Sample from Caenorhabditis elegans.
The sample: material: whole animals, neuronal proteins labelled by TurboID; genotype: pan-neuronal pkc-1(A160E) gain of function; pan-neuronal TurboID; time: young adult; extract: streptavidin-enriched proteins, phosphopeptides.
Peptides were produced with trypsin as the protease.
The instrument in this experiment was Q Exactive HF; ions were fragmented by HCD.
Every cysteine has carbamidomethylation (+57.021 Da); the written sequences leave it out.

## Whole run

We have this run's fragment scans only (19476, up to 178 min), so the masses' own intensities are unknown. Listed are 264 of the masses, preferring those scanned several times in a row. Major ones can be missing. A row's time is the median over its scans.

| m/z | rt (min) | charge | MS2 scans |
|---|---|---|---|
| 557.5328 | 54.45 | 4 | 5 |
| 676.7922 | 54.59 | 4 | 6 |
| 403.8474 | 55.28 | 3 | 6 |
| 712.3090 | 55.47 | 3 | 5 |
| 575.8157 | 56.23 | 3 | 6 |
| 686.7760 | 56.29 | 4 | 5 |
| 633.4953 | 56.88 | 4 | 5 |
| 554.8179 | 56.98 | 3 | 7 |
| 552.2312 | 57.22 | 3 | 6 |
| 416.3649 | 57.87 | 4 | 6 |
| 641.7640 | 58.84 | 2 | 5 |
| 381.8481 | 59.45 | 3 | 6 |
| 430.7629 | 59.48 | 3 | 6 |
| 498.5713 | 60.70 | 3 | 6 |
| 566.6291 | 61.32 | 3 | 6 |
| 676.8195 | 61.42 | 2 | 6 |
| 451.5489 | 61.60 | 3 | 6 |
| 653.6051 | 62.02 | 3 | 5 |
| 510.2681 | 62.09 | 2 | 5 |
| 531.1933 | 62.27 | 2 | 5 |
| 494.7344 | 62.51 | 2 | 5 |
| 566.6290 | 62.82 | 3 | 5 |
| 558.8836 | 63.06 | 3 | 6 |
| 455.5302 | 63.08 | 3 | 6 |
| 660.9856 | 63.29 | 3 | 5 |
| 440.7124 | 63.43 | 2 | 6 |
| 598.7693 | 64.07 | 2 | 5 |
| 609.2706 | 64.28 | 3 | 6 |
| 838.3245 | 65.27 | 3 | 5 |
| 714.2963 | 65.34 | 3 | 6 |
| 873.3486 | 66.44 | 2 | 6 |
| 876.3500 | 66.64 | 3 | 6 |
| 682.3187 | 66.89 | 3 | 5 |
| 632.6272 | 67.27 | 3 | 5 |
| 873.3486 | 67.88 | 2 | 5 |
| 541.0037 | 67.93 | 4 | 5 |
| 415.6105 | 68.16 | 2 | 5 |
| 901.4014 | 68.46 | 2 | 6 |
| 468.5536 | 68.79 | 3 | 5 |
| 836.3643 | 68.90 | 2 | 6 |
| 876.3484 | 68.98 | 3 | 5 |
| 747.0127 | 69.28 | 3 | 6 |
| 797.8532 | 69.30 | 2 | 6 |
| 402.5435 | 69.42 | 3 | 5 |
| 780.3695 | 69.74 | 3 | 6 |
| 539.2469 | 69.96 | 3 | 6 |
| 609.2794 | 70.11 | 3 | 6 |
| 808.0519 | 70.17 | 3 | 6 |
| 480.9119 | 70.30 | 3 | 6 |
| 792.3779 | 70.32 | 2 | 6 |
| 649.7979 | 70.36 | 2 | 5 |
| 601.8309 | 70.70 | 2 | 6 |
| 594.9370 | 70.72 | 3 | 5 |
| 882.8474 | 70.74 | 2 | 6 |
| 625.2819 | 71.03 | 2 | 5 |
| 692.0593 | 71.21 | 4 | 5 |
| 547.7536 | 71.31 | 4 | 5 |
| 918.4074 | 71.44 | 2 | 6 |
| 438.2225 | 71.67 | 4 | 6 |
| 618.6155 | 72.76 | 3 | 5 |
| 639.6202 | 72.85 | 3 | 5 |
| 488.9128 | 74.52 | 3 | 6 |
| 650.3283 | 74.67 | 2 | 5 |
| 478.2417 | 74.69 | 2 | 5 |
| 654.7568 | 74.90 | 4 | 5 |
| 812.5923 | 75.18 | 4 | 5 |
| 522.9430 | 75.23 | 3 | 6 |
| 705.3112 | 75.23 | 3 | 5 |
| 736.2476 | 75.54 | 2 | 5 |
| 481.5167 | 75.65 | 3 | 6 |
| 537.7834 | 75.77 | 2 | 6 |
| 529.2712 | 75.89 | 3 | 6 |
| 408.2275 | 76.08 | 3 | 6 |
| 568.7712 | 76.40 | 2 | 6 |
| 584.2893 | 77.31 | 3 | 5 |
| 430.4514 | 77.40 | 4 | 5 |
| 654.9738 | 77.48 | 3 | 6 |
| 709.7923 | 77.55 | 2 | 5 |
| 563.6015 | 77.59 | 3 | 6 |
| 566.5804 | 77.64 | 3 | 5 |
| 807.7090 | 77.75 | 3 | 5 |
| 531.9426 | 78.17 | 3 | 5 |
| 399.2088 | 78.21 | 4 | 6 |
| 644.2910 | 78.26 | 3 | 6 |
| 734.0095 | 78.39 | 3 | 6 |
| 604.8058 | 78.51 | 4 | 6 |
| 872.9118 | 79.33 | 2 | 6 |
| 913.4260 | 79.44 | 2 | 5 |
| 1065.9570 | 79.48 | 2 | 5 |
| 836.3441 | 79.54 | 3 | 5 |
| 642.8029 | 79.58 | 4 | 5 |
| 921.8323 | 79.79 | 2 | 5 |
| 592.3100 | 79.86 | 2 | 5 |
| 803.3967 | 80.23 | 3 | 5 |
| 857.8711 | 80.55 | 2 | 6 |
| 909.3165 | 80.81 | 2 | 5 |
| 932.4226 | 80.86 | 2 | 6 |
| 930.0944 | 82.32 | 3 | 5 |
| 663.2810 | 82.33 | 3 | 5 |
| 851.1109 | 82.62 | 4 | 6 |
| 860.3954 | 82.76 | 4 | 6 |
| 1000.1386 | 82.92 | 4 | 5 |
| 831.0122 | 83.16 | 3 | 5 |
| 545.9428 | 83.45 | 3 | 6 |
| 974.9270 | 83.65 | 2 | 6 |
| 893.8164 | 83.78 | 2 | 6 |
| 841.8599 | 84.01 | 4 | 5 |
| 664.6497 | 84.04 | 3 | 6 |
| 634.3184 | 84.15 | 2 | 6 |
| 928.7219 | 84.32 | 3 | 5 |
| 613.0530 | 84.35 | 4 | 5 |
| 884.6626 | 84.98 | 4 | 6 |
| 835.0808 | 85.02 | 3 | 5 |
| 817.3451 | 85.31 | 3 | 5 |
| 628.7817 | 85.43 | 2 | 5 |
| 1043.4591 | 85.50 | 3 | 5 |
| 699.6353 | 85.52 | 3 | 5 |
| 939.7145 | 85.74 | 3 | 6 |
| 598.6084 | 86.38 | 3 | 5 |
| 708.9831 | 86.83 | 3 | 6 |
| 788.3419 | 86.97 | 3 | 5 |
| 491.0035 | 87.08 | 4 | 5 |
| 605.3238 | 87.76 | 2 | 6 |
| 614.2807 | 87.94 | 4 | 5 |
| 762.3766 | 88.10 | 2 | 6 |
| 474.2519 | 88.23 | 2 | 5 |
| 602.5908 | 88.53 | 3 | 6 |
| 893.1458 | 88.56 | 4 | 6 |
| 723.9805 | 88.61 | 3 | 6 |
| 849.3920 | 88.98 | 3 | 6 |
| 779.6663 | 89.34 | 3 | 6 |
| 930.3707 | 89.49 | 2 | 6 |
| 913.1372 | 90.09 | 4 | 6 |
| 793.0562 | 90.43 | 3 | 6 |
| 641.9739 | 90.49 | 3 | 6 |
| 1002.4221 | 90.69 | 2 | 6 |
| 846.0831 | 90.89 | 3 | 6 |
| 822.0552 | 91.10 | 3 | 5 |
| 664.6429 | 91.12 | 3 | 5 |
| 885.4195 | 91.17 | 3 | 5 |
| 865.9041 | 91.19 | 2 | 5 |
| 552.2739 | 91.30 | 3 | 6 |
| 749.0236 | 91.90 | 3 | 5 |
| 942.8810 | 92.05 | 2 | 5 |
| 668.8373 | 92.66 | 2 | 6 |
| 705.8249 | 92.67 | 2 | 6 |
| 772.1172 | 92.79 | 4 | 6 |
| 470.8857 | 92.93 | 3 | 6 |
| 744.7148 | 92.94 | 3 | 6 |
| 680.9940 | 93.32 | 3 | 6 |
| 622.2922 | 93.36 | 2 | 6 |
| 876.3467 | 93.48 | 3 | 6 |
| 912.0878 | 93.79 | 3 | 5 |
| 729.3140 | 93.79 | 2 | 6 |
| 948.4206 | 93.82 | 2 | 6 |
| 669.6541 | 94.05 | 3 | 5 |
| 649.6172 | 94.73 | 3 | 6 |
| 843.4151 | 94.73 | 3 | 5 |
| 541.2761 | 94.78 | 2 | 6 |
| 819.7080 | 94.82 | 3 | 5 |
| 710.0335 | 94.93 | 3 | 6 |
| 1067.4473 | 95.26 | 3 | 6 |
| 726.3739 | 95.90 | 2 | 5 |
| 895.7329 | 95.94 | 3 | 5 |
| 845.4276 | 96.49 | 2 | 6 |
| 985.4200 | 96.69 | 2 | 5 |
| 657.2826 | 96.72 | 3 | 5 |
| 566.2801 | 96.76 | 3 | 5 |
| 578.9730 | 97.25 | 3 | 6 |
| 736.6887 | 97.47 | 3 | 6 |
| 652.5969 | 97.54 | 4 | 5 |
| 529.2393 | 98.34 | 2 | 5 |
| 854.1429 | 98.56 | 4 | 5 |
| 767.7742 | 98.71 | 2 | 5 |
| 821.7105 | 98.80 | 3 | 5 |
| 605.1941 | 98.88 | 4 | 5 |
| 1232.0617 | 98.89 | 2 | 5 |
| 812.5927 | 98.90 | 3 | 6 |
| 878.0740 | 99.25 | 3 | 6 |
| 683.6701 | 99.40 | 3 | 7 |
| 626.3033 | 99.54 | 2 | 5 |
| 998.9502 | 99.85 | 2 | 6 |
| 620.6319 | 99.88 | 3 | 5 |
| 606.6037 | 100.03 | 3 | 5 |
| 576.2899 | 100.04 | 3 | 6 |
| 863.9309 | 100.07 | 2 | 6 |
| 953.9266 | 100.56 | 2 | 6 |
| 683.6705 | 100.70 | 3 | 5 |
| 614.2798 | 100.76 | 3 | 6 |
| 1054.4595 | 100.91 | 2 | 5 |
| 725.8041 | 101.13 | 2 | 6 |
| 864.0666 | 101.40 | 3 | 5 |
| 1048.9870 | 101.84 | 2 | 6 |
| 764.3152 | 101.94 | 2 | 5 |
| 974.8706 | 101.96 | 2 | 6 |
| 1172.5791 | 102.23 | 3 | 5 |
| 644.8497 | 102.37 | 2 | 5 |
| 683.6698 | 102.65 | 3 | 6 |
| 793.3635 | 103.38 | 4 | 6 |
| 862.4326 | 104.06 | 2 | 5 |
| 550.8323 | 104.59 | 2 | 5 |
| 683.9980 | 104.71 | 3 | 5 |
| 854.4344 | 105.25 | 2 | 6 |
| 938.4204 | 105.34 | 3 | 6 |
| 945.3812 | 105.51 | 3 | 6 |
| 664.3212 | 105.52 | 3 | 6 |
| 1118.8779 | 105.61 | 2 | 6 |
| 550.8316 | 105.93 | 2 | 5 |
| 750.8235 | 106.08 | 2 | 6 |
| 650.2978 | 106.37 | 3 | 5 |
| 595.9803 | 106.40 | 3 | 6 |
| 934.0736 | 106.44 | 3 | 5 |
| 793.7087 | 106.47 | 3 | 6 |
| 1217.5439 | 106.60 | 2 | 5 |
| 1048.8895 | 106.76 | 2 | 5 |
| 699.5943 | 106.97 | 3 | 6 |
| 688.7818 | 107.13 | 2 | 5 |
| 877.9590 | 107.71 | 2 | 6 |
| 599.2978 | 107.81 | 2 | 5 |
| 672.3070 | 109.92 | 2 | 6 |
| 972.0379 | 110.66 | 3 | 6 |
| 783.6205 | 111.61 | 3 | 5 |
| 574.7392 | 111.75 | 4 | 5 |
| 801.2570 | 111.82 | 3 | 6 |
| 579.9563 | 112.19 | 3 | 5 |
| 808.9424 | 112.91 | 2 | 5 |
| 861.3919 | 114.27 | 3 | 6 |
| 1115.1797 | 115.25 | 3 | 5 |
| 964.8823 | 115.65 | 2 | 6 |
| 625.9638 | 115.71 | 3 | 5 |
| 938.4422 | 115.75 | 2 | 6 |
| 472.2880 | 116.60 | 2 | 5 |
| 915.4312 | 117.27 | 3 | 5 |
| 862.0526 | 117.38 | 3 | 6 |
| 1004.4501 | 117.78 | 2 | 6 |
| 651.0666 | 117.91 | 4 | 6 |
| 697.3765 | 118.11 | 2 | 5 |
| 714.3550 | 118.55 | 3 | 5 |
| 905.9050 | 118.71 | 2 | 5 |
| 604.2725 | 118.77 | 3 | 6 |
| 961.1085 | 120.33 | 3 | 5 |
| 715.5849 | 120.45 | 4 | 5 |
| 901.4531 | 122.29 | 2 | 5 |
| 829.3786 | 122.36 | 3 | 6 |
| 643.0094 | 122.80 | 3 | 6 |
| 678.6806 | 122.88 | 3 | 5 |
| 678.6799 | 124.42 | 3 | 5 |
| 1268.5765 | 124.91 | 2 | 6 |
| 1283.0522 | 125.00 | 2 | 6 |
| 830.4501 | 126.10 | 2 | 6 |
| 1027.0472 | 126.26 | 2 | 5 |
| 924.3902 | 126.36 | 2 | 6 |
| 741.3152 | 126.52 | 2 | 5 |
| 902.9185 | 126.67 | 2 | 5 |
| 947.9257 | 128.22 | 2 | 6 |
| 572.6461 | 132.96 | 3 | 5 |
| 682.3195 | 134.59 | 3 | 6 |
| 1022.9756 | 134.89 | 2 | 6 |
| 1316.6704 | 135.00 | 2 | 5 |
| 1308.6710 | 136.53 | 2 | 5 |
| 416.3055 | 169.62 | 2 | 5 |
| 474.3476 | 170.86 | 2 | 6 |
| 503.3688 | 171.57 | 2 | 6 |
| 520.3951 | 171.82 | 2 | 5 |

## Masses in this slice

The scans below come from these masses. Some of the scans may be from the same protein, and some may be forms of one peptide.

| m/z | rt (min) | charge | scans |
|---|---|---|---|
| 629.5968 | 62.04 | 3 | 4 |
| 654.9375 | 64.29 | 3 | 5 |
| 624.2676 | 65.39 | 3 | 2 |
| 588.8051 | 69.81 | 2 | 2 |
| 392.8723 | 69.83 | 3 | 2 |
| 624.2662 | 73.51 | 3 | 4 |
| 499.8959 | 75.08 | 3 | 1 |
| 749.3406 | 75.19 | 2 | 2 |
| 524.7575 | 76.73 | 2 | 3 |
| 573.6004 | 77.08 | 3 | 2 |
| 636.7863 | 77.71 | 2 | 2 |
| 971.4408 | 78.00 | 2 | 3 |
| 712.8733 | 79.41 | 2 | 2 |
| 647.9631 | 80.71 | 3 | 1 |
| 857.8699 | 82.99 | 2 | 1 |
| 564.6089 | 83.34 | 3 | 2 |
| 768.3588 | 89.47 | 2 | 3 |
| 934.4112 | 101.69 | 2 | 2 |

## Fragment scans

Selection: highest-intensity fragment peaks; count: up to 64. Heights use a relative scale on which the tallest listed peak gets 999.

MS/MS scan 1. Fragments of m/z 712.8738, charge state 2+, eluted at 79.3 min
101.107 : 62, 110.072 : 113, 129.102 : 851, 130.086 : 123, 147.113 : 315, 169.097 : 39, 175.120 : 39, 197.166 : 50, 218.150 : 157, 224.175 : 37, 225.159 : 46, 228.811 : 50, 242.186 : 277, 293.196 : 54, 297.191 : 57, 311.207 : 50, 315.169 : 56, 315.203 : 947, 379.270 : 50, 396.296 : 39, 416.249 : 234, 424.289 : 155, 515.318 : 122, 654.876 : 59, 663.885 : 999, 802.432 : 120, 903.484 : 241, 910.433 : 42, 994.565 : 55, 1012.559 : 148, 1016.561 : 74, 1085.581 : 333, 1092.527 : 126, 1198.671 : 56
Possible sequences:
1. KIS(ph)ITATDVTPAK: 0.99
Labelled peaks:
101.107 : 62 <a(1)>, 110.072 : 113 <?>, 129.102 : 851 <y(1)-18>, 130.086 : 123 <y(1)-17>, 147.113 : 315 <y(1)>, 169.097 : 39 <int(PA)>, 175.120 : 39 <?>, 197.166 : 50 <?>, 218.150 : 157 <y(2)>, 224.175 : 37 <b(2)-18>, 225.159 : 46 <b(2)-17>, 228.811 : 50 <?>, 242.186 : 277 <b(2)>, 293.196 : 54 <?>, 297.191 : 57 <y(3)-18>, 311.207 : 50 <b(3)-98>, 315.169 : 56 <?>, 315.203 : 947 <y(3)>, 379.270 : 50 <?>, 396.296 : 39 <?>, 416.249 : 234 <y(4)>, 424.289 : 155 <b(4)-98>, 515.318 : 122 <y(5)>, 654.876 : 59 <?>, 663.885 : 999 <p-98(2+)>, 802.432 : 120 <y(8)>, 903.484 : 241 <y(9)>, 910.433 : 42 <b(8)>, 994.565 : 55 <?>, 1012.559 : 148 <b(10)-98>, 1016.561 : 74 <y(10)>, 1085.581 : 333 <y(11)-98>, 1092.527 : 126 <b(10)-18>, 1198.671 : 56 <y(12)-98>

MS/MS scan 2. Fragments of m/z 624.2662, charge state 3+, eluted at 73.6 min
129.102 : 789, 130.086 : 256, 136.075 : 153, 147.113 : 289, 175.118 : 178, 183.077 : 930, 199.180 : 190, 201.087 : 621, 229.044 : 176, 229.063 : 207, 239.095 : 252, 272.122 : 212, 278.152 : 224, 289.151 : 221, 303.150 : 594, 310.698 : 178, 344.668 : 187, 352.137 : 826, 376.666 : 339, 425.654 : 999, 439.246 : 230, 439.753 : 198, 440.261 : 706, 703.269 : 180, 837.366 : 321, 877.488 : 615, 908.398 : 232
Possible sequences:
1. RGS(ph)HGQM(ox)IATEAEEMK: 0.90
Labelled peaks:
129.102 : 789 <y(1)-18>, 130.086 : 256 <y(1)-17>, 136.075 : 153 <?>, 147.113 : 289 <y(1)>, 175.118 : 178 <?>, 183.077 : 930 <int(EA-18)>, 199.180 : 190 <?>, 201.087 : 621 <int(EA)>, 229.044 : 176 <?>, 229.063 : 207 <?>, 239.095 : 252 <?>, 272.122 : 212 <?>, 278.152 : 224 <y(2)>, 289.151 : 221 <?>, 303.150 : 594 <b(6)-98(2+)>, 310.698 : 178 <?>, 344.668 : 187 <?>, 352.137 : 826 <b(6)(2+)>, 376.666 : 339 <b(7)-98(2+)>, 425.654 : 999 <b(7)(2+)>, 439.246 : 230 <?>, 439.753 : 198 <?>, 440.261 : 706 <?>, 703.269 : 180 <b(6)>, 837.366 : 321 <y(7)>, 877.488 : 615 <?>, 908.398 : 232 <y(8)>

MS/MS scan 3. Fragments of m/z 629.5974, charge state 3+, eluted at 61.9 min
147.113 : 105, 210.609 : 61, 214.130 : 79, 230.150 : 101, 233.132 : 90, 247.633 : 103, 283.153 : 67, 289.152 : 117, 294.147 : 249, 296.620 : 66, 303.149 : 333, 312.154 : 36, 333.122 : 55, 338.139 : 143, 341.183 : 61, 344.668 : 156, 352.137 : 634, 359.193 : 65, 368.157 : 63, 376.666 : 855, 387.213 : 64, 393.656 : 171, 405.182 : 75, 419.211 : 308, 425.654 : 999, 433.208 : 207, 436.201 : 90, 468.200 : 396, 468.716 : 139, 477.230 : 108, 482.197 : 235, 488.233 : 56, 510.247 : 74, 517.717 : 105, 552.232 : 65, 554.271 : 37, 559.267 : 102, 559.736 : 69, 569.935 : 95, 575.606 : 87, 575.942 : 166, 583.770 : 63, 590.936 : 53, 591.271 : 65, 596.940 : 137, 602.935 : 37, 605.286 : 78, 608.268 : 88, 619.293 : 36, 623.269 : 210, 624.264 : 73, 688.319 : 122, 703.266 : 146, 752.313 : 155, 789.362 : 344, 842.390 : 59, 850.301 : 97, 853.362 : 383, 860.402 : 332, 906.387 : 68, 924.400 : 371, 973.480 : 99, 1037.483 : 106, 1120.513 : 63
Against scan 2, this peptide measures about 15.99 Da heavier. The peaks in common include scan 2's b(6), b(6)(2+), b(7)(2+) and y(1). Shifted by that mass: that scan's y(2) to 294.147, y(7) to 853.362, y(8) to 924.400.
Possible sequences:
1. RGS(ph)HGQM(ox)IATEAEEM(ox)K: 0.99
Labelled peaks:
147.113 : 105 <y(1)>, 210.609 : 61 <b(4)-98(2+)>, 214.130 : 79 <b(2)>, 230.150 : 101 <y(2)-64>, 233.132 : 90 <?>, 247.633 : 103 <?>, 283.153 : 67 <b(3)-98>, 289.152 : 117 <?>, 294.147 : 249 <y(2)>, 296.620 : 66 <?>, 303.149 : 333 <b(6)-98(2+)>, 312.154 : 36 <?>, 333.122 : 55 <int(GQM(ox))>, 338.139 : 143 <?>, 341.183 : 61 <?>, 344.668 : 156 <?>, 352.137 : 634 <b(6)(2+)>, 359.193 : 65 <y(3)-64>, 368.157 : 63 <?>, 376.666 : 855 <?>, 387.213 : 64 <?>, 393.656 : 171 <?>, 405.182 : 75 <y(3)-18>, 419.211 : 308 <?>, 425.654 : 999 <b(7)(2+)>, 433.208 : 207 <b(8)-98(2+)>, 436.201 : 90 <?>, 468.200 : 396 <?>, 468.716 : 139 <?>, 477.230 : 108 <b(5)-98>, 482.197 : 235 <b(8)(2+)>, 488.233 : 56 <y(4)-64>, 510.247 : 74 <?>, 517.717 : 105 <b(9)(2+)>, 552.232 : 65 <y(4)>, 554.271 : 37 <?>, 559.267 : 102 <?>, 559.736 : 69 <?>, 569.935 : 95 <?>, 575.606 : 87 <?>, 575.942 : 166 <?>, 583.770 : 63 <b(11)-98(2+)>, 590.936 : 53 <?>, 591.271 : 65 <?>, 596.940 : 137 <p-98(3+)>, 602.935 : 37 <?>, 605.286 : 78 <b(6)-98>, 608.268 : 88 <p-64(3+)>, 619.293 : 36 <b(12)-98(2+)>, 623.269 : 210 <y(5)>, 624.264 : 73 <?>, 688.319 : 122 <y(6)-64>, 703.266 : 146 <b(6)>, 752.313 : 155 <y(6)>, 789.362 : 344 <y(7)-64>, 842.390 : 59 <?>, 850.301 : 97 <b(7)>, 853.362 : 383 <y(7)>, 860.402 : 332 <y(8)-64>, 906.387 : 68 <y(8)-18>, 924.400 : 371 <y(8)>, 973.480 : 99 <y(9)-64>, 1037.483 : 106 <y(9)>, 1120.513 : 63 <y(10)-64>

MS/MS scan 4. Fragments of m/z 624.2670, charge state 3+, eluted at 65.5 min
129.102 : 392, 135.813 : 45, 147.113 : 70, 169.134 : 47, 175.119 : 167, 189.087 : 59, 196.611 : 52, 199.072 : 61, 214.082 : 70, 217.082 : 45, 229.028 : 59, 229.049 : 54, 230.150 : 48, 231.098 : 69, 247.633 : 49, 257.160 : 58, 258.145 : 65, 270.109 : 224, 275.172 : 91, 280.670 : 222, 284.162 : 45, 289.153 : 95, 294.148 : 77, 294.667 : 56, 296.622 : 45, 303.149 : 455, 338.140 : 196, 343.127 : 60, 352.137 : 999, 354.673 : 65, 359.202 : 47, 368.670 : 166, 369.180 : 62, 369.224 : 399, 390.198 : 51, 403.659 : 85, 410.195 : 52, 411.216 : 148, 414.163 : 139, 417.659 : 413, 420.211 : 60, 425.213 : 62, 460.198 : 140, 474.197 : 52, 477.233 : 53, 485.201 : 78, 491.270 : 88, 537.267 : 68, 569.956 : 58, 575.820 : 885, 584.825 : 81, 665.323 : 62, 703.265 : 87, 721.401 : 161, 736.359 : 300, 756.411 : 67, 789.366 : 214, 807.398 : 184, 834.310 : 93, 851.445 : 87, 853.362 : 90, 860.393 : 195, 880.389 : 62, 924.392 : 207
The same precursor as scan 2, but 8 min earlier. A modification may sit on another residue here, which would move the fragments between the two sites. Recurring here: scan 2's b(6), b(6)(2+) and y(1).
Possible sequences:
1. RGS(ph)HGQMIATEAEEM(ox)K: 0.99
Labelled peaks:
129.102 : 392 <y(1)-18>, 135.813 : 45 <?>, 147.113 : 70 <y(1)>, 169.134 : 47 <?>, 175.119 : 167 <?>, 189.087 : 59 <?>, 196.611 : 52 <?>, 199.072 : 61 <?>, 214.082 : 70 <?>, 217.082 : 45 <?>, 229.028 : 59 <?>, 229.049 : 54 <?>, 230.150 : 48 <y(2)-64>, 231.098 : 69 <?>, 247.633 : 49 <?>, 257.160 : 58 <?>, 258.145 : 65 <?>, 270.109 : 224 <?>, 275.172 : 91 <?>, 280.670 : 222 <?>, 284.162 : 45 <?>, 289.153 : 95 <?>, 294.148 : 77 <y(2)>, 294.667 : 56 <?>, 296.622 : 45 <?>, 303.149 : 455 <b(6)-98(2+)>, 338.140 : 196 <?>, 343.127 : 60 <b(6)-18(2+)>, 352.137 : 999 <b(6)(2+)>, 354.673 : 65 <?>, 359.202 : 47 <?>, 368.670 : 166 <b(7)-98(2+)>, 369.180 : 62 <?>, 369.224 : 399 <?>, 390.198 : 51 <?>, 403.659 : 85 <?>, 410.195 : 52 <?>, 411.216 : 148 <?>, 414.163 : 139 <?>, 417.659 : 413 <b(7)(2+)>, 420.211 : 60 <b(4)-98>, 425.213 : 62 <b(8)-98(2+)>, 460.198 : 140 <?>, 474.197 : 52 <b(8)(2+)>, 477.233 : 53 <b(5)-98>, 485.201 : 78 <?>, 491.270 : 88 <?>, 537.267 : 68 <?>, 569.956 : 58 <?>, 575.820 : 885 <?>, 584.825 : 81 <?>, 665.323 : 62 <?>, 703.265 : 87 <b(6)>, 721.401 : 161 <?>, 736.359 : 300 <?>, 756.411 : 67 <?>, 789.366 : 214 <y(7)-64>, 807.398 : 184 <?>, 834.310 : 93 <b(7)>, 851.445 : 87 <?>, 853.362 : 90 <y(7)>, 860.393 : 195 <?>, 880.389 : 62 <?>, 924.392 : 207 <y(8)>

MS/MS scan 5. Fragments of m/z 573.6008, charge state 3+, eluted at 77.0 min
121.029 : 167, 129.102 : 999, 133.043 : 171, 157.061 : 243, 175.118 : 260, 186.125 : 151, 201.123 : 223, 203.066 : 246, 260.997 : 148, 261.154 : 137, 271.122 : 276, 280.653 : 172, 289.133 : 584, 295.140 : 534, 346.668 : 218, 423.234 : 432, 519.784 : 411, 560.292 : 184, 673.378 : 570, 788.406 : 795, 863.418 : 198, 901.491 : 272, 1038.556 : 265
Possible sequences:
1. CKS(ph)PQHIDLHTFR: 0.98
Labelled peaks:
121.029 : 167 <?>, 129.102 : 999 <?>, 133.043 : 171 <a(1)>, 157.061 : 243 <?>, 175.118 : 260 <y(1)>, 186.125 : 151 <?>, 201.123 : 223 <?>, 203.066 : 246 <?>, 260.997 : 148 <?>, 261.154 : 137 <?>, 271.122 : 276 <b(2)-18>, 280.653 : 172 <y(4)(2+)>, 289.133 : 584 <b(2)>, 295.140 : 534 <?>, 346.668 : 218 <?>, 423.234 : 432 <y(3)>, 519.784 : 411 <y(8)(2+)>, 560.292 : 184 <y(4)>, 673.378 : 570 <y(5)>, 788.406 : 795 <y(6)>, 863.418 : 198 <?>, 901.491 : 272 <y(7)>, 1038.556 : 265 <y(8)>

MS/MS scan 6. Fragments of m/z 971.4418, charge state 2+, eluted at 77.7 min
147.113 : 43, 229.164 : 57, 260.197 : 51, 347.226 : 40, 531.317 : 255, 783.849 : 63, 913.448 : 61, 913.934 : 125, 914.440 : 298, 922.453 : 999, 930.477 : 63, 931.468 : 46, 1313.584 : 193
Possible sequences:
1. ARLESQNDGCLS(ph)PSSLK: 0.90
Labelled peaks:
147.113 : 43 <y(1)>, 229.164 : 57 <?>, 260.197 : 51 <y(2)>, 347.226 : 40 <y(3)>, 531.317 : 255 <y(5)>, 783.849 : 63 <?>, 913.448 : 61 <?>, 913.934 : 125 <?>, 914.440 : 298 <b(8)>, 922.453 : 999 <p-98(2+)>, 930.477 : 63 <y(9)-98>, 931.468 : 46 <?>, 1313.584 : 193 <b(12)-98>

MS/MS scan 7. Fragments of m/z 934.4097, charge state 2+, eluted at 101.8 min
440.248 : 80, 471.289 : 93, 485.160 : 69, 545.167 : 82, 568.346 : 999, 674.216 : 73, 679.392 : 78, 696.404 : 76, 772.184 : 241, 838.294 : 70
Possible sequences:
1. (ac)-M(ox)DS(ph)GNESSIIQPPNLK: 0.75
2. (ac)-M(ox)DSGNESS(ph)IIQPPNLK: 0.05
3. (ac)-M(ox)DSGNES(ph)SIIQPPNLK: 0.05
The fragments leave the site open.
Labelled peaks (top candidate):
440.248 : 80 <?>, 471.289 : 93 <y(4)>, 485.160 : 69 <?>, 545.167 : 82 <b(5)-98>, 568.346 : 999 <y(5)>, 674.216 : 73 <b(6)-98>, 679.392 : 78 <?>, 696.404 : 76 <y(6)>, 772.184 : 241 <b(6)>, 838.294 : 70 <?>

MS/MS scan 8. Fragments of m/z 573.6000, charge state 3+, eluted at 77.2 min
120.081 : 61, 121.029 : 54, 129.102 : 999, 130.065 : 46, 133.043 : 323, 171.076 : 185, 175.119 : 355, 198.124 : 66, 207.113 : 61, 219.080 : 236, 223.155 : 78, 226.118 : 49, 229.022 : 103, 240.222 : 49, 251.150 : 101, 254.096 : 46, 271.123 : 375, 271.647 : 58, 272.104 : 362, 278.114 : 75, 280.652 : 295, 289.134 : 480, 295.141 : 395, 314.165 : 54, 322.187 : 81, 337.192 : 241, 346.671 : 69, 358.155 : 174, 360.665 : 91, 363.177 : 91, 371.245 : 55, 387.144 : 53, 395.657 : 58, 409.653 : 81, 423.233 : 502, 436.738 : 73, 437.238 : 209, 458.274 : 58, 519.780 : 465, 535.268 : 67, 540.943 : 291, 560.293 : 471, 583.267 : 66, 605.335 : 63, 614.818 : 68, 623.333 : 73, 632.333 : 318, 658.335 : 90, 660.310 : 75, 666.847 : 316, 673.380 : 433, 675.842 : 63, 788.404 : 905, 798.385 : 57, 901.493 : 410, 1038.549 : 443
Same precursor as scan 5 and at about the same time. Shared peaks include that scan's y(3), y(4), y(4)(2+), y(5), y(6), y(7), y(8) and y(8)(2+).
Possible sequences:
1. CKS(ph)PQHIDLHTFR: 0.98
Labelled peaks:
120.081 : 61 <imm F>, 121.029 : 54 <?>, 129.102 : 999 <?>, 130.065 : 46 <?>, 133.043 : 323 <a(1)>, 171.076 : 185 <?>, 175.119 : 355 <y(1)>, 198.124 : 66 <int(PQ-28)>, 207.113 : 61 <?>, 219.080 : 236 <?>, 223.155 : 78 <int(HI-28)>, 226.118 : 49 <int(PQ)>, 229.022 : 103 <?>, 240.222 : 49 <?>, 251.150 : 101 <int(HI)>, 254.096 : 46 <?>, 271.123 : 375 <b(2)-18>, 271.647 : 58 <y(4)-18(2+)>, 272.104 : 362 <b(2)-17>, 278.114 : 75 <?>, 280.652 : 295 <y(4)(2+)>, 289.134 : 480 <b(2)>, 295.141 : 395 <?>, 314.165 : 54 <?>, 322.187 : 81 <y(2)>, 337.192 : 241 <y(5)(2+)>, 346.671 : 69 <?>, 358.155 : 174 <b(3)-98>, 360.665 : 91 <b(6)-98(2+)>, 363.177 : 91 <int(PQH)>, 371.245 : 55 <?>, 387.144 : 53 <?>, 395.657 : 58 <?>, 409.653 : 81 <b(6)(2+)>, 423.233 : 502 <y(3)>, 436.738 : 73 <?>, 437.238 : 209 <?>, 458.274 : 58 <?>, 519.780 : 465 <y(8)(2+)>, 535.268 : 67 <?>, 540.943 : 291 <p-98(3+)>, 560.293 : 471 <y(4)>, 583.267 : 66 <b(5)-98>, 605.335 : 63 <?>, 614.818 : 68 <?>, 623.333 : 73 <y(10)-18(2+)>, 632.333 : 318 <y(10)(2+)>, 658.335 : 90 <?>, 660.310 : 75 <?>, 666.847 : 316 <y(11)-98(2+)>, 673.380 : 433 <y(5)>, 675.842 : 63 <?>, 788.404 : 905 <y(6)>, 798.385 : 57 <?>, 901.493 : 410 <y(7)>, 1038.549 : 443 <y(8)>

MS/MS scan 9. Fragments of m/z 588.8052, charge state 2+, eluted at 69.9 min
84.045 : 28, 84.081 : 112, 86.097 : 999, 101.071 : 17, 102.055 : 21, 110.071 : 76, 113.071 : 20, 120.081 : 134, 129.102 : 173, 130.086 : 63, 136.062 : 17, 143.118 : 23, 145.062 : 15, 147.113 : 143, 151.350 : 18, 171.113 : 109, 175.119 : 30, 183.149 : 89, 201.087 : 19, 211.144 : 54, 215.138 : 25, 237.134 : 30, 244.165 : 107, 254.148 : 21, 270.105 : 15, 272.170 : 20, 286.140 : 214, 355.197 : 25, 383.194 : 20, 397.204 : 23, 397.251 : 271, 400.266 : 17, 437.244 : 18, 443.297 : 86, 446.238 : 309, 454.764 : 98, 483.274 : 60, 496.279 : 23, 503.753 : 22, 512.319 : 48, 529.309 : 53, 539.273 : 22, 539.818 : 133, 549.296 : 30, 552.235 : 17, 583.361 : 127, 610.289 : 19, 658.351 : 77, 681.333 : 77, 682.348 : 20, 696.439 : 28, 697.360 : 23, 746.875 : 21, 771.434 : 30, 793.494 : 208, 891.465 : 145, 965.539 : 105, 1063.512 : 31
Possible sequences:
1. IGDPLAS(ph)PAKK: 0.99
Labelled peaks:
84.045 : 28 <?>, 84.081 : 112 <imm K-17>, 86.097 : 999 <imm L/I>, 101.071 : 17 <?>, 102.055 : 21 <?>, 110.071 : 76 <?>, 113.071 : 20 <?>, 120.081 : 134 <?>, 129.102 : 173 <y(1)-18>, 130.086 : 63 <y(1)-17>, 136.062 : 17 <?>, 143.118 : 23 <a(2)>, 145.062 : 15 <?>, 147.113 : 143 <y(1)>, 151.350 : 18 <?>, 171.113 : 109 <b(2)>, 175.119 : 30 <?>, 183.149 : 89 <int(PL-28)>, 201.087 : 19 <?>, 211.144 : 54 <int(PL)>, 215.138 : 25 <?>, 237.134 : 30 <?>, 244.165 : 107 <?>, 254.148 : 21 <?>, 270.105 : 15 <?>, 272.170 : 20 <?>, 286.140 : 214 <b(3)>, 355.197 : 25 <a(4)>, 383.194 : 20 <b(4)>, 397.204 : 23 <?>, 397.251 : 271 <y(8)-98(2+)>, 400.266 : 17 <?>, 437.244 : 18 <?>, 443.297 : 86 <y(4)>, 446.238 : 309 <y(8)(2+)>, 454.764 : 98 <y(9)-98(2+)>, 483.274 : 60 <y(10)-98(2+)>, 496.279 : 23 <b(5)>, 503.753 : 22 <y(9)(2+)>, 512.319 : 48 <y(5)-98>, 529.309 : 53 <?>, 539.273 : 22 <?>, 539.818 : 133 <p-98(2+)>, 549.296 : 30 <b(6)-18>, 552.235 : 17 <?>, 583.361 : 127 <y(6)-98>, 610.289 : 19 <y(5)>, 658.351 : 77 <?>, 681.333 : 77 <y(6)>, 682.348 : 20 <?>, 696.439 : 28 <y(7)-98>, 697.360 : 23 <?>, 746.875 : 21 <?>, 771.434 : 30 <?>, 793.494 : 208 <y(8)-98>, 891.465 : 145 <y(8)>, 965.539 : 105 <y(10)-98>, 1063.512 : 31 <y(10)>

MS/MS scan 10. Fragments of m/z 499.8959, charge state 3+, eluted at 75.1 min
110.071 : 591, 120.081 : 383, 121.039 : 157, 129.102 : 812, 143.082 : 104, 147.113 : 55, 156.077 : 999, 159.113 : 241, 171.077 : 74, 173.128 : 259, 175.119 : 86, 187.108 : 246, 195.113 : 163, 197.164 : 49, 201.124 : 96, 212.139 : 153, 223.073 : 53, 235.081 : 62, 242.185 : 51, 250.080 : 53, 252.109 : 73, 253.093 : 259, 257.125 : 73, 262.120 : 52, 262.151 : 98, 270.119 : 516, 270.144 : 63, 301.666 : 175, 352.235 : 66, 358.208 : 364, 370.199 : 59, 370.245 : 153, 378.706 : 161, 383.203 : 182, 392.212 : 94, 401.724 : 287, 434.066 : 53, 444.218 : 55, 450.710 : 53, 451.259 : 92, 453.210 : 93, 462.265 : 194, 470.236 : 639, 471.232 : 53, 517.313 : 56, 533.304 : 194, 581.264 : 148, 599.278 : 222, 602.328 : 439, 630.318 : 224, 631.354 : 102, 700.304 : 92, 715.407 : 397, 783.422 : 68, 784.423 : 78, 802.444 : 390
Possible sequences:
1. KIQFNS(ph)TESLNH: 0.85
2. KIQFNST(ph)ESLNH: 0.10
The fragments leave the site open.
Labelled peaks (top candidate):
110.071 : 591 <imm H>, 120.081 : 383 <imm F>, 121.039 : 157 <?>, 129.102 : 812 <?>, 143.082 : 104 <?>, 147.113 : 55 <?>, 156.077 : 999 <y(1)>, 159.113 : 241 <?>, 171.077 : 74 <?>, 173.128 : 259 <int(SL-28)>, 175.119 : 86 <?>, 187.108 : 246 <?>, 195.113 : 163 <?>, 197.164 : 49 <?>, 201.124 : 96 <int(SL)>, 212.139 : 153 <?>, 223.073 : 53 <?>, 235.081 : 62 <?>, 242.185 : 51 <b(2)>, 250.080 : 53 <?>, 252.109 : 73 <y(2)-18>, 253.093 : 259 <y(2)-17>, 257.125 : 73 <?>, 262.120 : 52 <int(FN)>, 262.151 : 98 <?>, 270.119 : 516 <y(2)>, 270.144 : 63 <?>, 301.666 : 175 <?>, 352.235 : 66 <b(3)-18>, 358.208 : 364 <?>, 370.199 : 59 <?>, 370.245 : 153 <b(3)>, 378.706 : 161 <?>, 383.203 : 182 <y(3)>, 392.212 : 94 <?>, 401.724 : 287 <?>, 434.066 : 53 <?>, 444.218 : 55 <?>, 450.710 : 53 <?>, 451.259 : 92 <?>, 453.210 : 93 <y(4)-17>, 462.265 : 194 <?>, 470.236 : 639 <y(4)>, 471.232 : 53 <?>, 517.313 : 56 <b(4)>, 533.304 : 194 <?>, 581.264 : 148 <y(5)-18>, 599.278 : 222 <y(5)>, 602.328 : 439 <?>, 630.318 : 224 <?>, 631.354 : 102 <b(5)>, 700.304 : 92 <?>, 715.407 : 397 <?>, 783.422 : 68 <?>, 784.423 : 78 <?>, 802.444 : 390 <?>

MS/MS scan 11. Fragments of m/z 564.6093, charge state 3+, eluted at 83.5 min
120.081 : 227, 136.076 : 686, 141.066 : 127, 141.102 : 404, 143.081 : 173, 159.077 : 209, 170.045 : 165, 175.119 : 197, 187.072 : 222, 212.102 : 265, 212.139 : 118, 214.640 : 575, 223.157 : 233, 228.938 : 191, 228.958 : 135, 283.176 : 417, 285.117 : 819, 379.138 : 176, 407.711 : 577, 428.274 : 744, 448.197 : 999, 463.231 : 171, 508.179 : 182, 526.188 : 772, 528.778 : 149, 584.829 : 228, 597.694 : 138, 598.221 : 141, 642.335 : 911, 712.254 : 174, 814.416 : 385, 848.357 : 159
Possible sequences:
1. AAS(ph)VDLLQPSSDPRR: 0.99
Labelled peaks:
120.081 : 227 <?>, 136.076 : 686 <?>, 141.066 : 127 <?>, 141.102 : 404 <?>, 143.081 : 173 <b(2)>, 159.077 : 209 <?>, 170.045 : 165 <?>, 175.119 : 197 <y(1)>, 187.072 : 222 <?>, 212.102 : 265 <b(3)-98>, 212.139 : 118 <?>, 214.640 : 575 <y(3)(2+)>, 223.157 : 233 <?>, 228.938 : 191 <?>, 228.958 : 135 <?>, 283.176 : 417 <?>, 285.117 : 819 <?>, 379.138 : 176 <?>, 407.711 : 577 <y(7)(2+)>, 428.274 : 744 <y(3)>, 448.197 : 999 <?>, 463.231 : 171 <y(8)-17(2+)>, 508.179 : 182 <?>, 526.188 : 772 <?>, 528.778 : 149 <?>, 584.829 : 228 <y(10)(2+)>, 597.694 : 138 <?>, 598.221 : 141 <?>, 642.335 : 911 <y(11)(2+)>, 712.254 : 174 <?>, 814.416 : 385 <y(7)>, 848.357 : 159 <?>

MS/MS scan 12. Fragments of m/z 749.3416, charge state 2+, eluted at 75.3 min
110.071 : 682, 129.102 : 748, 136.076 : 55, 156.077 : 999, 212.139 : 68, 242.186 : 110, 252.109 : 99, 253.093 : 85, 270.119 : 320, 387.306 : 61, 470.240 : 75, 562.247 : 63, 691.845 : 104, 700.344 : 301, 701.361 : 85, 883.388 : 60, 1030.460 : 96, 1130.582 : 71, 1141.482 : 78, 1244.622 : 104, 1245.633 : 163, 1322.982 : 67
Possible sequences:
1. KIQFNST(ph)ESLNH: 0.45
2. KIQFNS(ph)TESLNH: 0.40
3. KIQFNSTES(ph)LNH: 0.15
The fragments leave the site open.
Labelled peaks (top candidate):
110.071 : 682 <imm H>, 129.102 : 748 <?>, 136.076 : 55 <?>, 156.077 : 999 <y(1)>, 212.139 : 68 <?>, 242.186 : 110 <b(2)>, 252.109 : 99 <y(2)-18>, 253.093 : 85 <y(2)-17>, 270.119 : 320 <y(2)>, 387.306 : 61 <?>, 470.240 : 75 <y(4)>, 562.247 : 63 <?>, 691.845 : 104 <?>, 700.344 : 301 <p-98(2+)>, 701.361 : 85 <b(6)-17>, 883.388 : 60 <y(8)-98>, 1030.460 : 96 <y(9)-98>, 1130.582 : 71 <b(10)-98>, 1141.482 : 78 <?>, 1244.622 : 104 <b(11)-98>, 1245.633 : 163 <?>, 1322.982 : 67 <?>

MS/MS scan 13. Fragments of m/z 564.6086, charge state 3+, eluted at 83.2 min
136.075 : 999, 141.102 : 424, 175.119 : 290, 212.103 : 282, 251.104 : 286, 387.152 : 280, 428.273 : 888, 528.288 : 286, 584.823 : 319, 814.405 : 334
The same precursor as scan 11 and at about the same time. Recurring here: scan 11's y(1), y(3), y(7) and y(10)(2+).
Possible sequences:
1. AAS(ph)VDLLQPSSDPRR: 0.90
Labelled peaks:
136.075 : 999 <?>, 141.102 : 424 <?>, 175.119 : 290 <y(1)>, 212.103 : 282 <b(3)-98>, 251.104 : 286 <?>, 387.152 : 280 <int(PSSD)>, 428.273 : 888 <y(3)>, 528.288 : 286 <y(9)(2+)>, 584.823 : 319 <y(10)(2+)>, 814.405 : 334 <y(7)>

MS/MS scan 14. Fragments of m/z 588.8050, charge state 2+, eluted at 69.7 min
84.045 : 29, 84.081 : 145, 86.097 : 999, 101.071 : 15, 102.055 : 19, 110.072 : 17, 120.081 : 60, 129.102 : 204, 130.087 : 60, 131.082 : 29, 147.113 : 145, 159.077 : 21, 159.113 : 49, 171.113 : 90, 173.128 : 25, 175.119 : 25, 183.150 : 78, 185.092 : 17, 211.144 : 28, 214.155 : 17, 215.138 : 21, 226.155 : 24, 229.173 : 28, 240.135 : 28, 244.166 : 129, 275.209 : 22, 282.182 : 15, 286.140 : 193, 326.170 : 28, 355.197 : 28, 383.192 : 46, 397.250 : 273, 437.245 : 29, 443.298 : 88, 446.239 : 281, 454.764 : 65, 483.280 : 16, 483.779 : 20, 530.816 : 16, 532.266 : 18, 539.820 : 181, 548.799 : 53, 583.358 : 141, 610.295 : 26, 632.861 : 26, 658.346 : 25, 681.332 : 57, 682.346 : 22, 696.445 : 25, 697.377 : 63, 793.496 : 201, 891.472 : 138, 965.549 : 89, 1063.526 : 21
The same precursor as scan 9 and at about the same time. Recurring here: scan 9's b(4), y(1), y(4), y(5), y(6), y(8), y(8)(2+) and y(10).
Possible sequences:
1. IGDPLAS(ph)PAKK: 0.99
Labelled peaks:
84.045 : 29 <?>, 84.081 : 145 <imm K-17>, 86.097 : 999 <imm L/I>, 101.071 : 15 <?>, 102.055 : 19 <?>, 110.072 : 17 <?>, 120.081 : 60 <?>, 129.102 : 204 <y(1)-18>, 130.087 : 60 <y(1)-17>, 131.082 : 29 <?>, 147.113 : 145 <y(1)>, 159.077 : 21 <?>, 159.113 : 49 <?>, 171.113 : 90 <b(2)>, 173.128 : 25 <?>, 175.119 : 25 <?>, 183.150 : 78 <int(PL-28)>, 185.092 : 17 <?>, 211.144 : 28 <int(PL)>, 214.155 : 17 <?>, 215.138 : 21 <?>, 226.155 : 24 <?>, 229.173 : 28 <?>, 240.135 : 28 <?>, 244.166 : 129 <?>, 275.209 : 22 <y(2)>, 282.182 : 15 <int(PLA)>, 286.140 : 193 <b(3)>, 326.170 : 28 <int(DPL)>, 355.197 : 28 <a(4)>, 383.192 : 46 <b(4)>, 397.250 : 273 <y(8)-98(2+)>, 437.245 : 29 <?>, 443.298 : 88 <y(4)>, 446.239 : 281 <y(8)(2+)>, 454.764 : 65 <y(9)-98(2+)>, 483.280 : 16 <y(10)-98(2+)>, 483.779 : 20 <?>, 530.816 : 16 <?>, 532.266 : 18 <y(10)(2+)>, 539.820 : 181 <p-98(2+)>, 548.799 : 53 <?>, 583.358 : 141 <y(6)-98>, 610.295 : 26 <y(5)>, 632.861 : 26 <?>, 658.346 : 25 <?>, 681.332 : 57 <y(6)>, 682.346 : 22 <?>, 696.445 : 25 <y(7)-98>, 697.377 : 63 <?>, 793.496 : 201 <y(8)-98>, 891.472 : 138 <y(8)>, 965.549 : 89 <y(10)-98>, 1063.526 : 21 <y(10)>

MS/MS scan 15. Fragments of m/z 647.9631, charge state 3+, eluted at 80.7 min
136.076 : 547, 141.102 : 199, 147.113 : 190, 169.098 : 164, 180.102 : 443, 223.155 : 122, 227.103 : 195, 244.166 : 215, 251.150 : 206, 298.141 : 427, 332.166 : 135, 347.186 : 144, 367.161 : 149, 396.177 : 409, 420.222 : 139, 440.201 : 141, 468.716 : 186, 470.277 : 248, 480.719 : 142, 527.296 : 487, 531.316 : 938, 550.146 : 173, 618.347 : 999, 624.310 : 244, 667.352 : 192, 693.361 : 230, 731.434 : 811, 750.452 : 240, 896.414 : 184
Possible sequences:
1. ARLES(ph)QNDGCLSPSSLK: 0.90
Labelled peaks:
136.076 : 547 <?>, 141.102 : 199 <?>, 147.113 : 190 <y(1)>, 169.098 : 164 <?>, 180.102 : 443 <?>, 223.155 : 122 <?>, 227.103 : 195 <?>, 244.166 : 215 <?>, 251.150 : 206 <?>, 298.141 : 427 <?>, 332.166 : 135 <?>, 347.186 : 144 <?>, 367.161 : 149 <?>, 396.177 : 409 <?>, 420.222 : 139 <?>, 440.201 : 141 <?>, 468.716 : 186 <?>, 470.277 : 248 <b(4)>, 480.719 : 142 <?>, 527.296 : 487 <?>, 531.316 : 938 <y(5)>, 550.146 : 173 <?>, 618.347 : 999 <y(6)>, 624.310 : 244 <?>, 667.352 : 192 <b(6)-98>, 693.361 : 230 <?>, 731.434 : 811 <y(7)>, 750.452 : 240 <?>, 896.414 : 184 <b(8)-98>

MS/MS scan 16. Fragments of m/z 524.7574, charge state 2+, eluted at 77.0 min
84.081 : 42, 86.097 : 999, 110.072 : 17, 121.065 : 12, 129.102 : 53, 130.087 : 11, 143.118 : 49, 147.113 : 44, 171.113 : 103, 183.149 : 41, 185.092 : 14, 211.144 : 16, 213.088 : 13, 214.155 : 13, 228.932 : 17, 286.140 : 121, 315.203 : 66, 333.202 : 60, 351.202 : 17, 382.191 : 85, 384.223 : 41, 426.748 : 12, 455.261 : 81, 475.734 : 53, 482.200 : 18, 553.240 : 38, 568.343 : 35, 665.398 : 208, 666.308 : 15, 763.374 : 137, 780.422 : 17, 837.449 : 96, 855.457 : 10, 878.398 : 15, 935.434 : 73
Relative to scan 14, the neutral mass is about 128.10 Da lighter. Recurring here: that scan's b(2), b(3) and y(1). Moved by the same mass, divided by the ion's charge: that scan's y(4) to 315.203 (y(3) here), y(5) to 482.200 (y(4) here), y(6) to 553.240 (y(5) here), y(8) to 763.374 (y(7) here), y(8)(2+) to 382.191 (y(7)(2+) here).
Possible sequences:
1. IGDPLAS(ph)PAK: 0.99
Labelled peaks:
84.081 : 42 <imm K-17>, 86.097 : 999 <imm L/I>, 110.072 : 17 <?>, 121.065 : 12 <?>, 129.102 : 53 <y(1)-18>, 130.087 : 11 <y(1)-17>, 143.118 : 49 <a(2)>, 147.113 : 44 <y(1)>, 171.113 : 103 <b(2)>, 183.149 : 41 <int(PL-28)>, 185.092 : 14 <int(DP-28)>, 211.144 : 16 <int(PL)>, 213.088 : 13 <int(DP)>, 214.155 : 13 <?>, 228.932 : 17 <?>, 286.140 : 121 <b(3)>, 315.203 : 66 <y(3)>, 333.202 : 60 <y(7)-98(2+)>, 351.202 : 17 <?>, 382.191 : 85 <y(7)(2+)>, 384.223 : 41 <y(4)-98>, 426.748 : 12 <?>, 455.261 : 81 <y(5)-98>, 475.734 : 53 <?>, 482.200 : 18 <y(4)>, 553.240 : 38 <y(5)>, 568.343 : 35 <y(6)-98>, 665.398 : 208 <y(7)-98>, 666.308 : 15 <?>, 763.374 : 137 <y(7)>, 780.422 : 17 <y(8)-98>, 837.449 : 96 <y(9)-98>, 855.457 : 10 <?>, 878.398 : 15 <y(8)>, 935.434 : 73 <y(9)>

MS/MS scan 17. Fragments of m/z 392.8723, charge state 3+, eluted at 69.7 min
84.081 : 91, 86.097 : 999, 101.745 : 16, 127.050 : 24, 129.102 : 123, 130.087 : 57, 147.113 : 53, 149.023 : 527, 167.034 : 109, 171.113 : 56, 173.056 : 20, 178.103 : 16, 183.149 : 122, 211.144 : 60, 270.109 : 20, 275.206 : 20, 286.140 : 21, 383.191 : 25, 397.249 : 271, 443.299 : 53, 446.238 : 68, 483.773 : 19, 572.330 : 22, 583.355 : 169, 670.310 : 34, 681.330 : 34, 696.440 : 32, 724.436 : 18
Same neutral mass as scan 14, at another charge and at about the same time. The peaks in common include that scan's b(2), b(3), b(4), y(1), y(2), y(4), y(6) and y(8)(2+).
Possible sequences:
1. IGDPLAS(ph)PAKK: 0.99
Labelled peaks:
84.081 : 91 <imm K-17>, 86.097 : 999 <imm L/I>, 101.745 : 16 <?>, 127.050 : 24 <?>, 129.102 : 123 <y(1)-18>, 130.087 : 57 <y(1)-17>, 147.113 : 53 <y(1)>, 149.023 : 527 <?>, 167.034 : 109 <?>, 171.113 : 56 <b(2)>, 173.056 : 20 <int(GD)>, 178.103 : 16 <?>, 183.149 : 122 <int(PL-28)>, 211.144 : 60 <int(PL)>, 270.109 : 20 <int(GDP)>, 275.206 : 20 <y(2)>, 286.140 : 21 <b(3)>, 383.191 : 25 <b(4)>, 397.249 : 271 <y(8)-98(2+)>, 443.299 : 53 <y(4)>, 446.238 : 68 <y(8)(2+)>, 483.773 : 19 <?>, 572.330 : 22 <?>, 583.355 : 169 <y(6)-98>, 670.310 : 34 <?>, 681.330 : 34 <y(6)>, 696.440 : 32 <y(7)-98>, 724.436 : 18 <?>

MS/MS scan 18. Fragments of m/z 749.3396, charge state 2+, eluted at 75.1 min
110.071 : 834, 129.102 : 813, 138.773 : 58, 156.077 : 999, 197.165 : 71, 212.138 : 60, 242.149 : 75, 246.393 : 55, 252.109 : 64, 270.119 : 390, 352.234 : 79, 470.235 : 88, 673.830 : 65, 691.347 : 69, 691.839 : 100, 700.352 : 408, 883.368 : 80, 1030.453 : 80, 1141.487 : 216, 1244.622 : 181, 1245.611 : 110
Same neutral mass as scan 10, at another charge and at about the same time. Shared peaks include scan 10's y(1), y(2) and y(4).
Possible sequences:
1. KIQFNS(ph)TESLNH: 0.55
2. KIQFNST(ph)ESLNH: 0.30
The fragments leave the site open.
Labelled peaks (top candidate):
110.071 : 834 <imm H>, 129.102 : 813 <?>, 138.773 : 58 <?>, 156.077 : 999 <y(1)>, 197.165 : 71 <?>, 212.138 : 60 <?>, 242.149 : 75 <int(IQ)>, 246.393 : 55 <?>, 252.109 : 64 <y(2)-18>, 270.119 : 390 <y(2)>, 352.234 : 79 <b(3)-18>, 470.235 : 88 <y(4)>, 673.830 : 65 <?>, 691.347 : 69 <?>, 691.839 : 100 <?>, 700.352 : 408 <p-98(2+)>, 883.368 : 80 <?>, 1030.453 : 80 <y(9)-98>, 1141.487 : 216 <?>, 1244.622 : 181 <b(11)-98>, 1245.611 : 110 <?>

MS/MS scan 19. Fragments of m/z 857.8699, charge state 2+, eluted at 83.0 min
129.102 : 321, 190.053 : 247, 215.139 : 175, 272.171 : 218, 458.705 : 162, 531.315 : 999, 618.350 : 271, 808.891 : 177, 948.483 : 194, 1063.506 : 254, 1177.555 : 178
Possible sequences:
1. LES(ph)QNDGCLSPSSLK: 0.90
Labelled peaks:
129.102 : 321 <y(1)-18>, 190.053 : 247 <?>, 215.139 : 175 <a(2)>, 272.171 : 218 <?>, 458.705 : 162 <?>, 531.315 : 999 <y(5)>, 618.350 : 271 <y(6)>, 808.891 : 177 <p-98(2+)>, 948.483 : 194 <y(9)>, 1063.506 : 254 <y(10)>, 1177.555 : 178 <y(11)>

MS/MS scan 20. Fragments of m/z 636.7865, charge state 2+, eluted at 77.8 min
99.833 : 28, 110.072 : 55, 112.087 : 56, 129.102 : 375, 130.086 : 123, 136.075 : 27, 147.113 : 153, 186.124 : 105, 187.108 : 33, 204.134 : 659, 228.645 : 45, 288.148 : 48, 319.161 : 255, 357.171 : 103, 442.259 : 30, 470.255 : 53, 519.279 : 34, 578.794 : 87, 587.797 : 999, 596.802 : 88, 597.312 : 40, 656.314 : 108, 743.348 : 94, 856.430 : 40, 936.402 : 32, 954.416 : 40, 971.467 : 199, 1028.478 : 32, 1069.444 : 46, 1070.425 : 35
Possible sequences:
1. RMS(ph)IGESIDGK: 0.99
Labelled peaks:
99.833 : 28 <?>, 110.072 : 55 <?>, 112.087 : 56 <imm R-17>, 129.102 : 375 <y(1)-18>, 130.086 : 123 <y(1)-17>, 136.075 : 27 <?>, 147.113 : 153 <y(1)>, 186.124 : 105 <y(2)-18>, 187.108 : 33 <y(2)-17>, 204.134 : 659 <y(2)>, 228.645 : 45 <?>, 288.148 : 48 <b(2)>, 319.161 : 255 <y(3)>, 357.171 : 103 <b(3)-98>, 442.259 : 30 <?>, 470.255 : 53 <b(4)-98>, 519.279 : 34 <y(5)>, 578.794 : 87 <?>, 587.797 : 999 <p-98(2+)>, 596.802 : 88 <?>, 597.312 : 40 <?>, 656.314 : 108 <b(6)-98>, 743.348 : 94 <b(7)-98>, 856.430 : 40 <b(8)-98>, 936.402 : 32 <b(8)-18>, 954.416 : 40 <b(8)>, 971.467 : 199 <b(9)-98>, 1028.478 : 32 <b(10)-98>, 1069.444 : 46 <b(9)>, 1070.425 : 35 <?>

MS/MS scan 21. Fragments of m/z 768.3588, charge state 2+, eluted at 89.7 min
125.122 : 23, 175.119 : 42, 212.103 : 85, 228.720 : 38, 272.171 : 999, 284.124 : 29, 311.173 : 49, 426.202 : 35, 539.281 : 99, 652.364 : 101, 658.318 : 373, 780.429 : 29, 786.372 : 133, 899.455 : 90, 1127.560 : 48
Compared with scan 13, the neutral mass is about 156.10 Da lighter. The peaks in common include that scan's y(1). Shifted by that mass: scan 13's y(3) to 272.171 (y(2) here), y(7) to 658.318 (y(6) here).
Possible sequences:
1. AAS(ph)VDLLQPSSDPR: 0.99
Labelled peaks:
125.122 : 23 <?>, 175.119 : 42 <y(1)>, 212.103 : 85 <b(3)-98>, 228.720 : 38 <?>, 272.171 : 999 <y(2)>, 284.124 : 29 <?>, 311.173 : 49 <b(4)-98>, 426.202 : 35 <b(5)-98>, 539.281 : 99 <b(6)-98>, 652.364 : 101 <b(7)-98>, 658.318 : 373 <y(6)>, 780.429 : 29 <b(8)-98>, 786.372 : 133 <y(7)>, 899.455 : 90 <y(8)>, 1127.560 : 48 <y(10)>

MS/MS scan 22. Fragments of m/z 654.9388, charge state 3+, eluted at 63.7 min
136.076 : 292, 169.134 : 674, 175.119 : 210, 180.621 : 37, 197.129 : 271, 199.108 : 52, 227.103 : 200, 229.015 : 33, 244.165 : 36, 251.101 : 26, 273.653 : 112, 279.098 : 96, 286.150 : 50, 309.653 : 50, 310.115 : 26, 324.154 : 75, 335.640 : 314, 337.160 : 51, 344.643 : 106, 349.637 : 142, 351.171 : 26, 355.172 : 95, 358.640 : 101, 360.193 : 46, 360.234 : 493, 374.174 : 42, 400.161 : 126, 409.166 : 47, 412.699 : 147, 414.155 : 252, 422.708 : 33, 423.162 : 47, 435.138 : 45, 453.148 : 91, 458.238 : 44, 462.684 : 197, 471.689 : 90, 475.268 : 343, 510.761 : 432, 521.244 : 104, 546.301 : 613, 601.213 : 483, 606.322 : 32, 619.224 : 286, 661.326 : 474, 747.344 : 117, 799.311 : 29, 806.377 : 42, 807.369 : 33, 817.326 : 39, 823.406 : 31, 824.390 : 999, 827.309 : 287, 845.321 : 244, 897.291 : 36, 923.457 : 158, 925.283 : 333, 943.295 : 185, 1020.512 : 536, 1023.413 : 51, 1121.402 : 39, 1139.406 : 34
Possible sequences: no reliable match

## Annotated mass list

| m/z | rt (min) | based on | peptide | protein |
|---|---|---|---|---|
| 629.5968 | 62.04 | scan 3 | RGS(ph)HGQM(ox)IATEAEEM(ox)K | ncx-2 |
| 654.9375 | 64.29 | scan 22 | unknown | - |
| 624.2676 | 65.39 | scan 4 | RGS(ph)HGQMIATEAEEM(ox)K | ncx-2 |
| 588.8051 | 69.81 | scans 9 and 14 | IGDPLAS(ph)PAKK | hpo-35 |
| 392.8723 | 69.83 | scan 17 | IGDPLAS(ph)PAKK | hpo-35 |
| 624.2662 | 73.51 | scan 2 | RGS(ph)HGQM(ox)IATEAEEMK | ncx-2 |
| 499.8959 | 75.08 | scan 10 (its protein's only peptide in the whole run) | KIQFNS(ph)TESLNH (site uncertain) | inx-1 (rests on one peptide) |
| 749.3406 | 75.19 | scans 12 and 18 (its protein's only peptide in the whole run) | KIQFNS(ph)TESLNH (site uncertain) | inx-1 (rests on one peptide) |
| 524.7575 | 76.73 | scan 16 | IGDPLAS(ph)PAK | hpo-35 |
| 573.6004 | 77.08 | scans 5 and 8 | CKS(ph)PQHIDLHTFR | ampd-1 |
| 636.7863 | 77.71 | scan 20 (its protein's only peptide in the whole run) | RMS(ph)IGESIDGK | ced-9 (rests on one peptide) |
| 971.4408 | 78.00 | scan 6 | ARLESQNDGCLS(ph)PSSLK | ampd-1 |
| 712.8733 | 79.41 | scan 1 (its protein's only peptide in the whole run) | KIS(ph)ITATDVTPAK | wdr-46 (rests on one peptide) |
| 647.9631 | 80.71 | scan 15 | ARLES(ph)QNDGCLSPSSLK | ampd-1 |
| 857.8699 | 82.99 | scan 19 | LES(ph)QNDGCLSPSSLK | ampd-1 |
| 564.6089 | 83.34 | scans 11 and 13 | AAS(ph)VDLLQPSSDPRR | ncx-2 |
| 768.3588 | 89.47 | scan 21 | AAS(ph)VDLLQPSSDPR | ncx-2 |
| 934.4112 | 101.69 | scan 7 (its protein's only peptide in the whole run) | (ac)-M(ox)DS(ph)GNESSIIQPPNLK (site uncertain) | dhc-1 (rests on one peptide) |

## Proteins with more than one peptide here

- Scans 2, 3, 4, 11, 13 and 21: 3 peptides of Calx-beta domain-containing protein (ncx-2, H2KYP2). These scans cover residues 249-264 and 635-649 of its 975 residues.
- Scans 5, 6, 8, 15 and 19: 3 peptides of AMP deaminase (ampd-1, A0A2C9C377). These scans cover residues 249-265 and 277-289 of its 948 residues.
- Scans 9, 14, 16 and 17: 2 peptides of PB1 domain-containing protein (hpo-35, Q93726). These scans cover residues 240-250 of its 738 residues.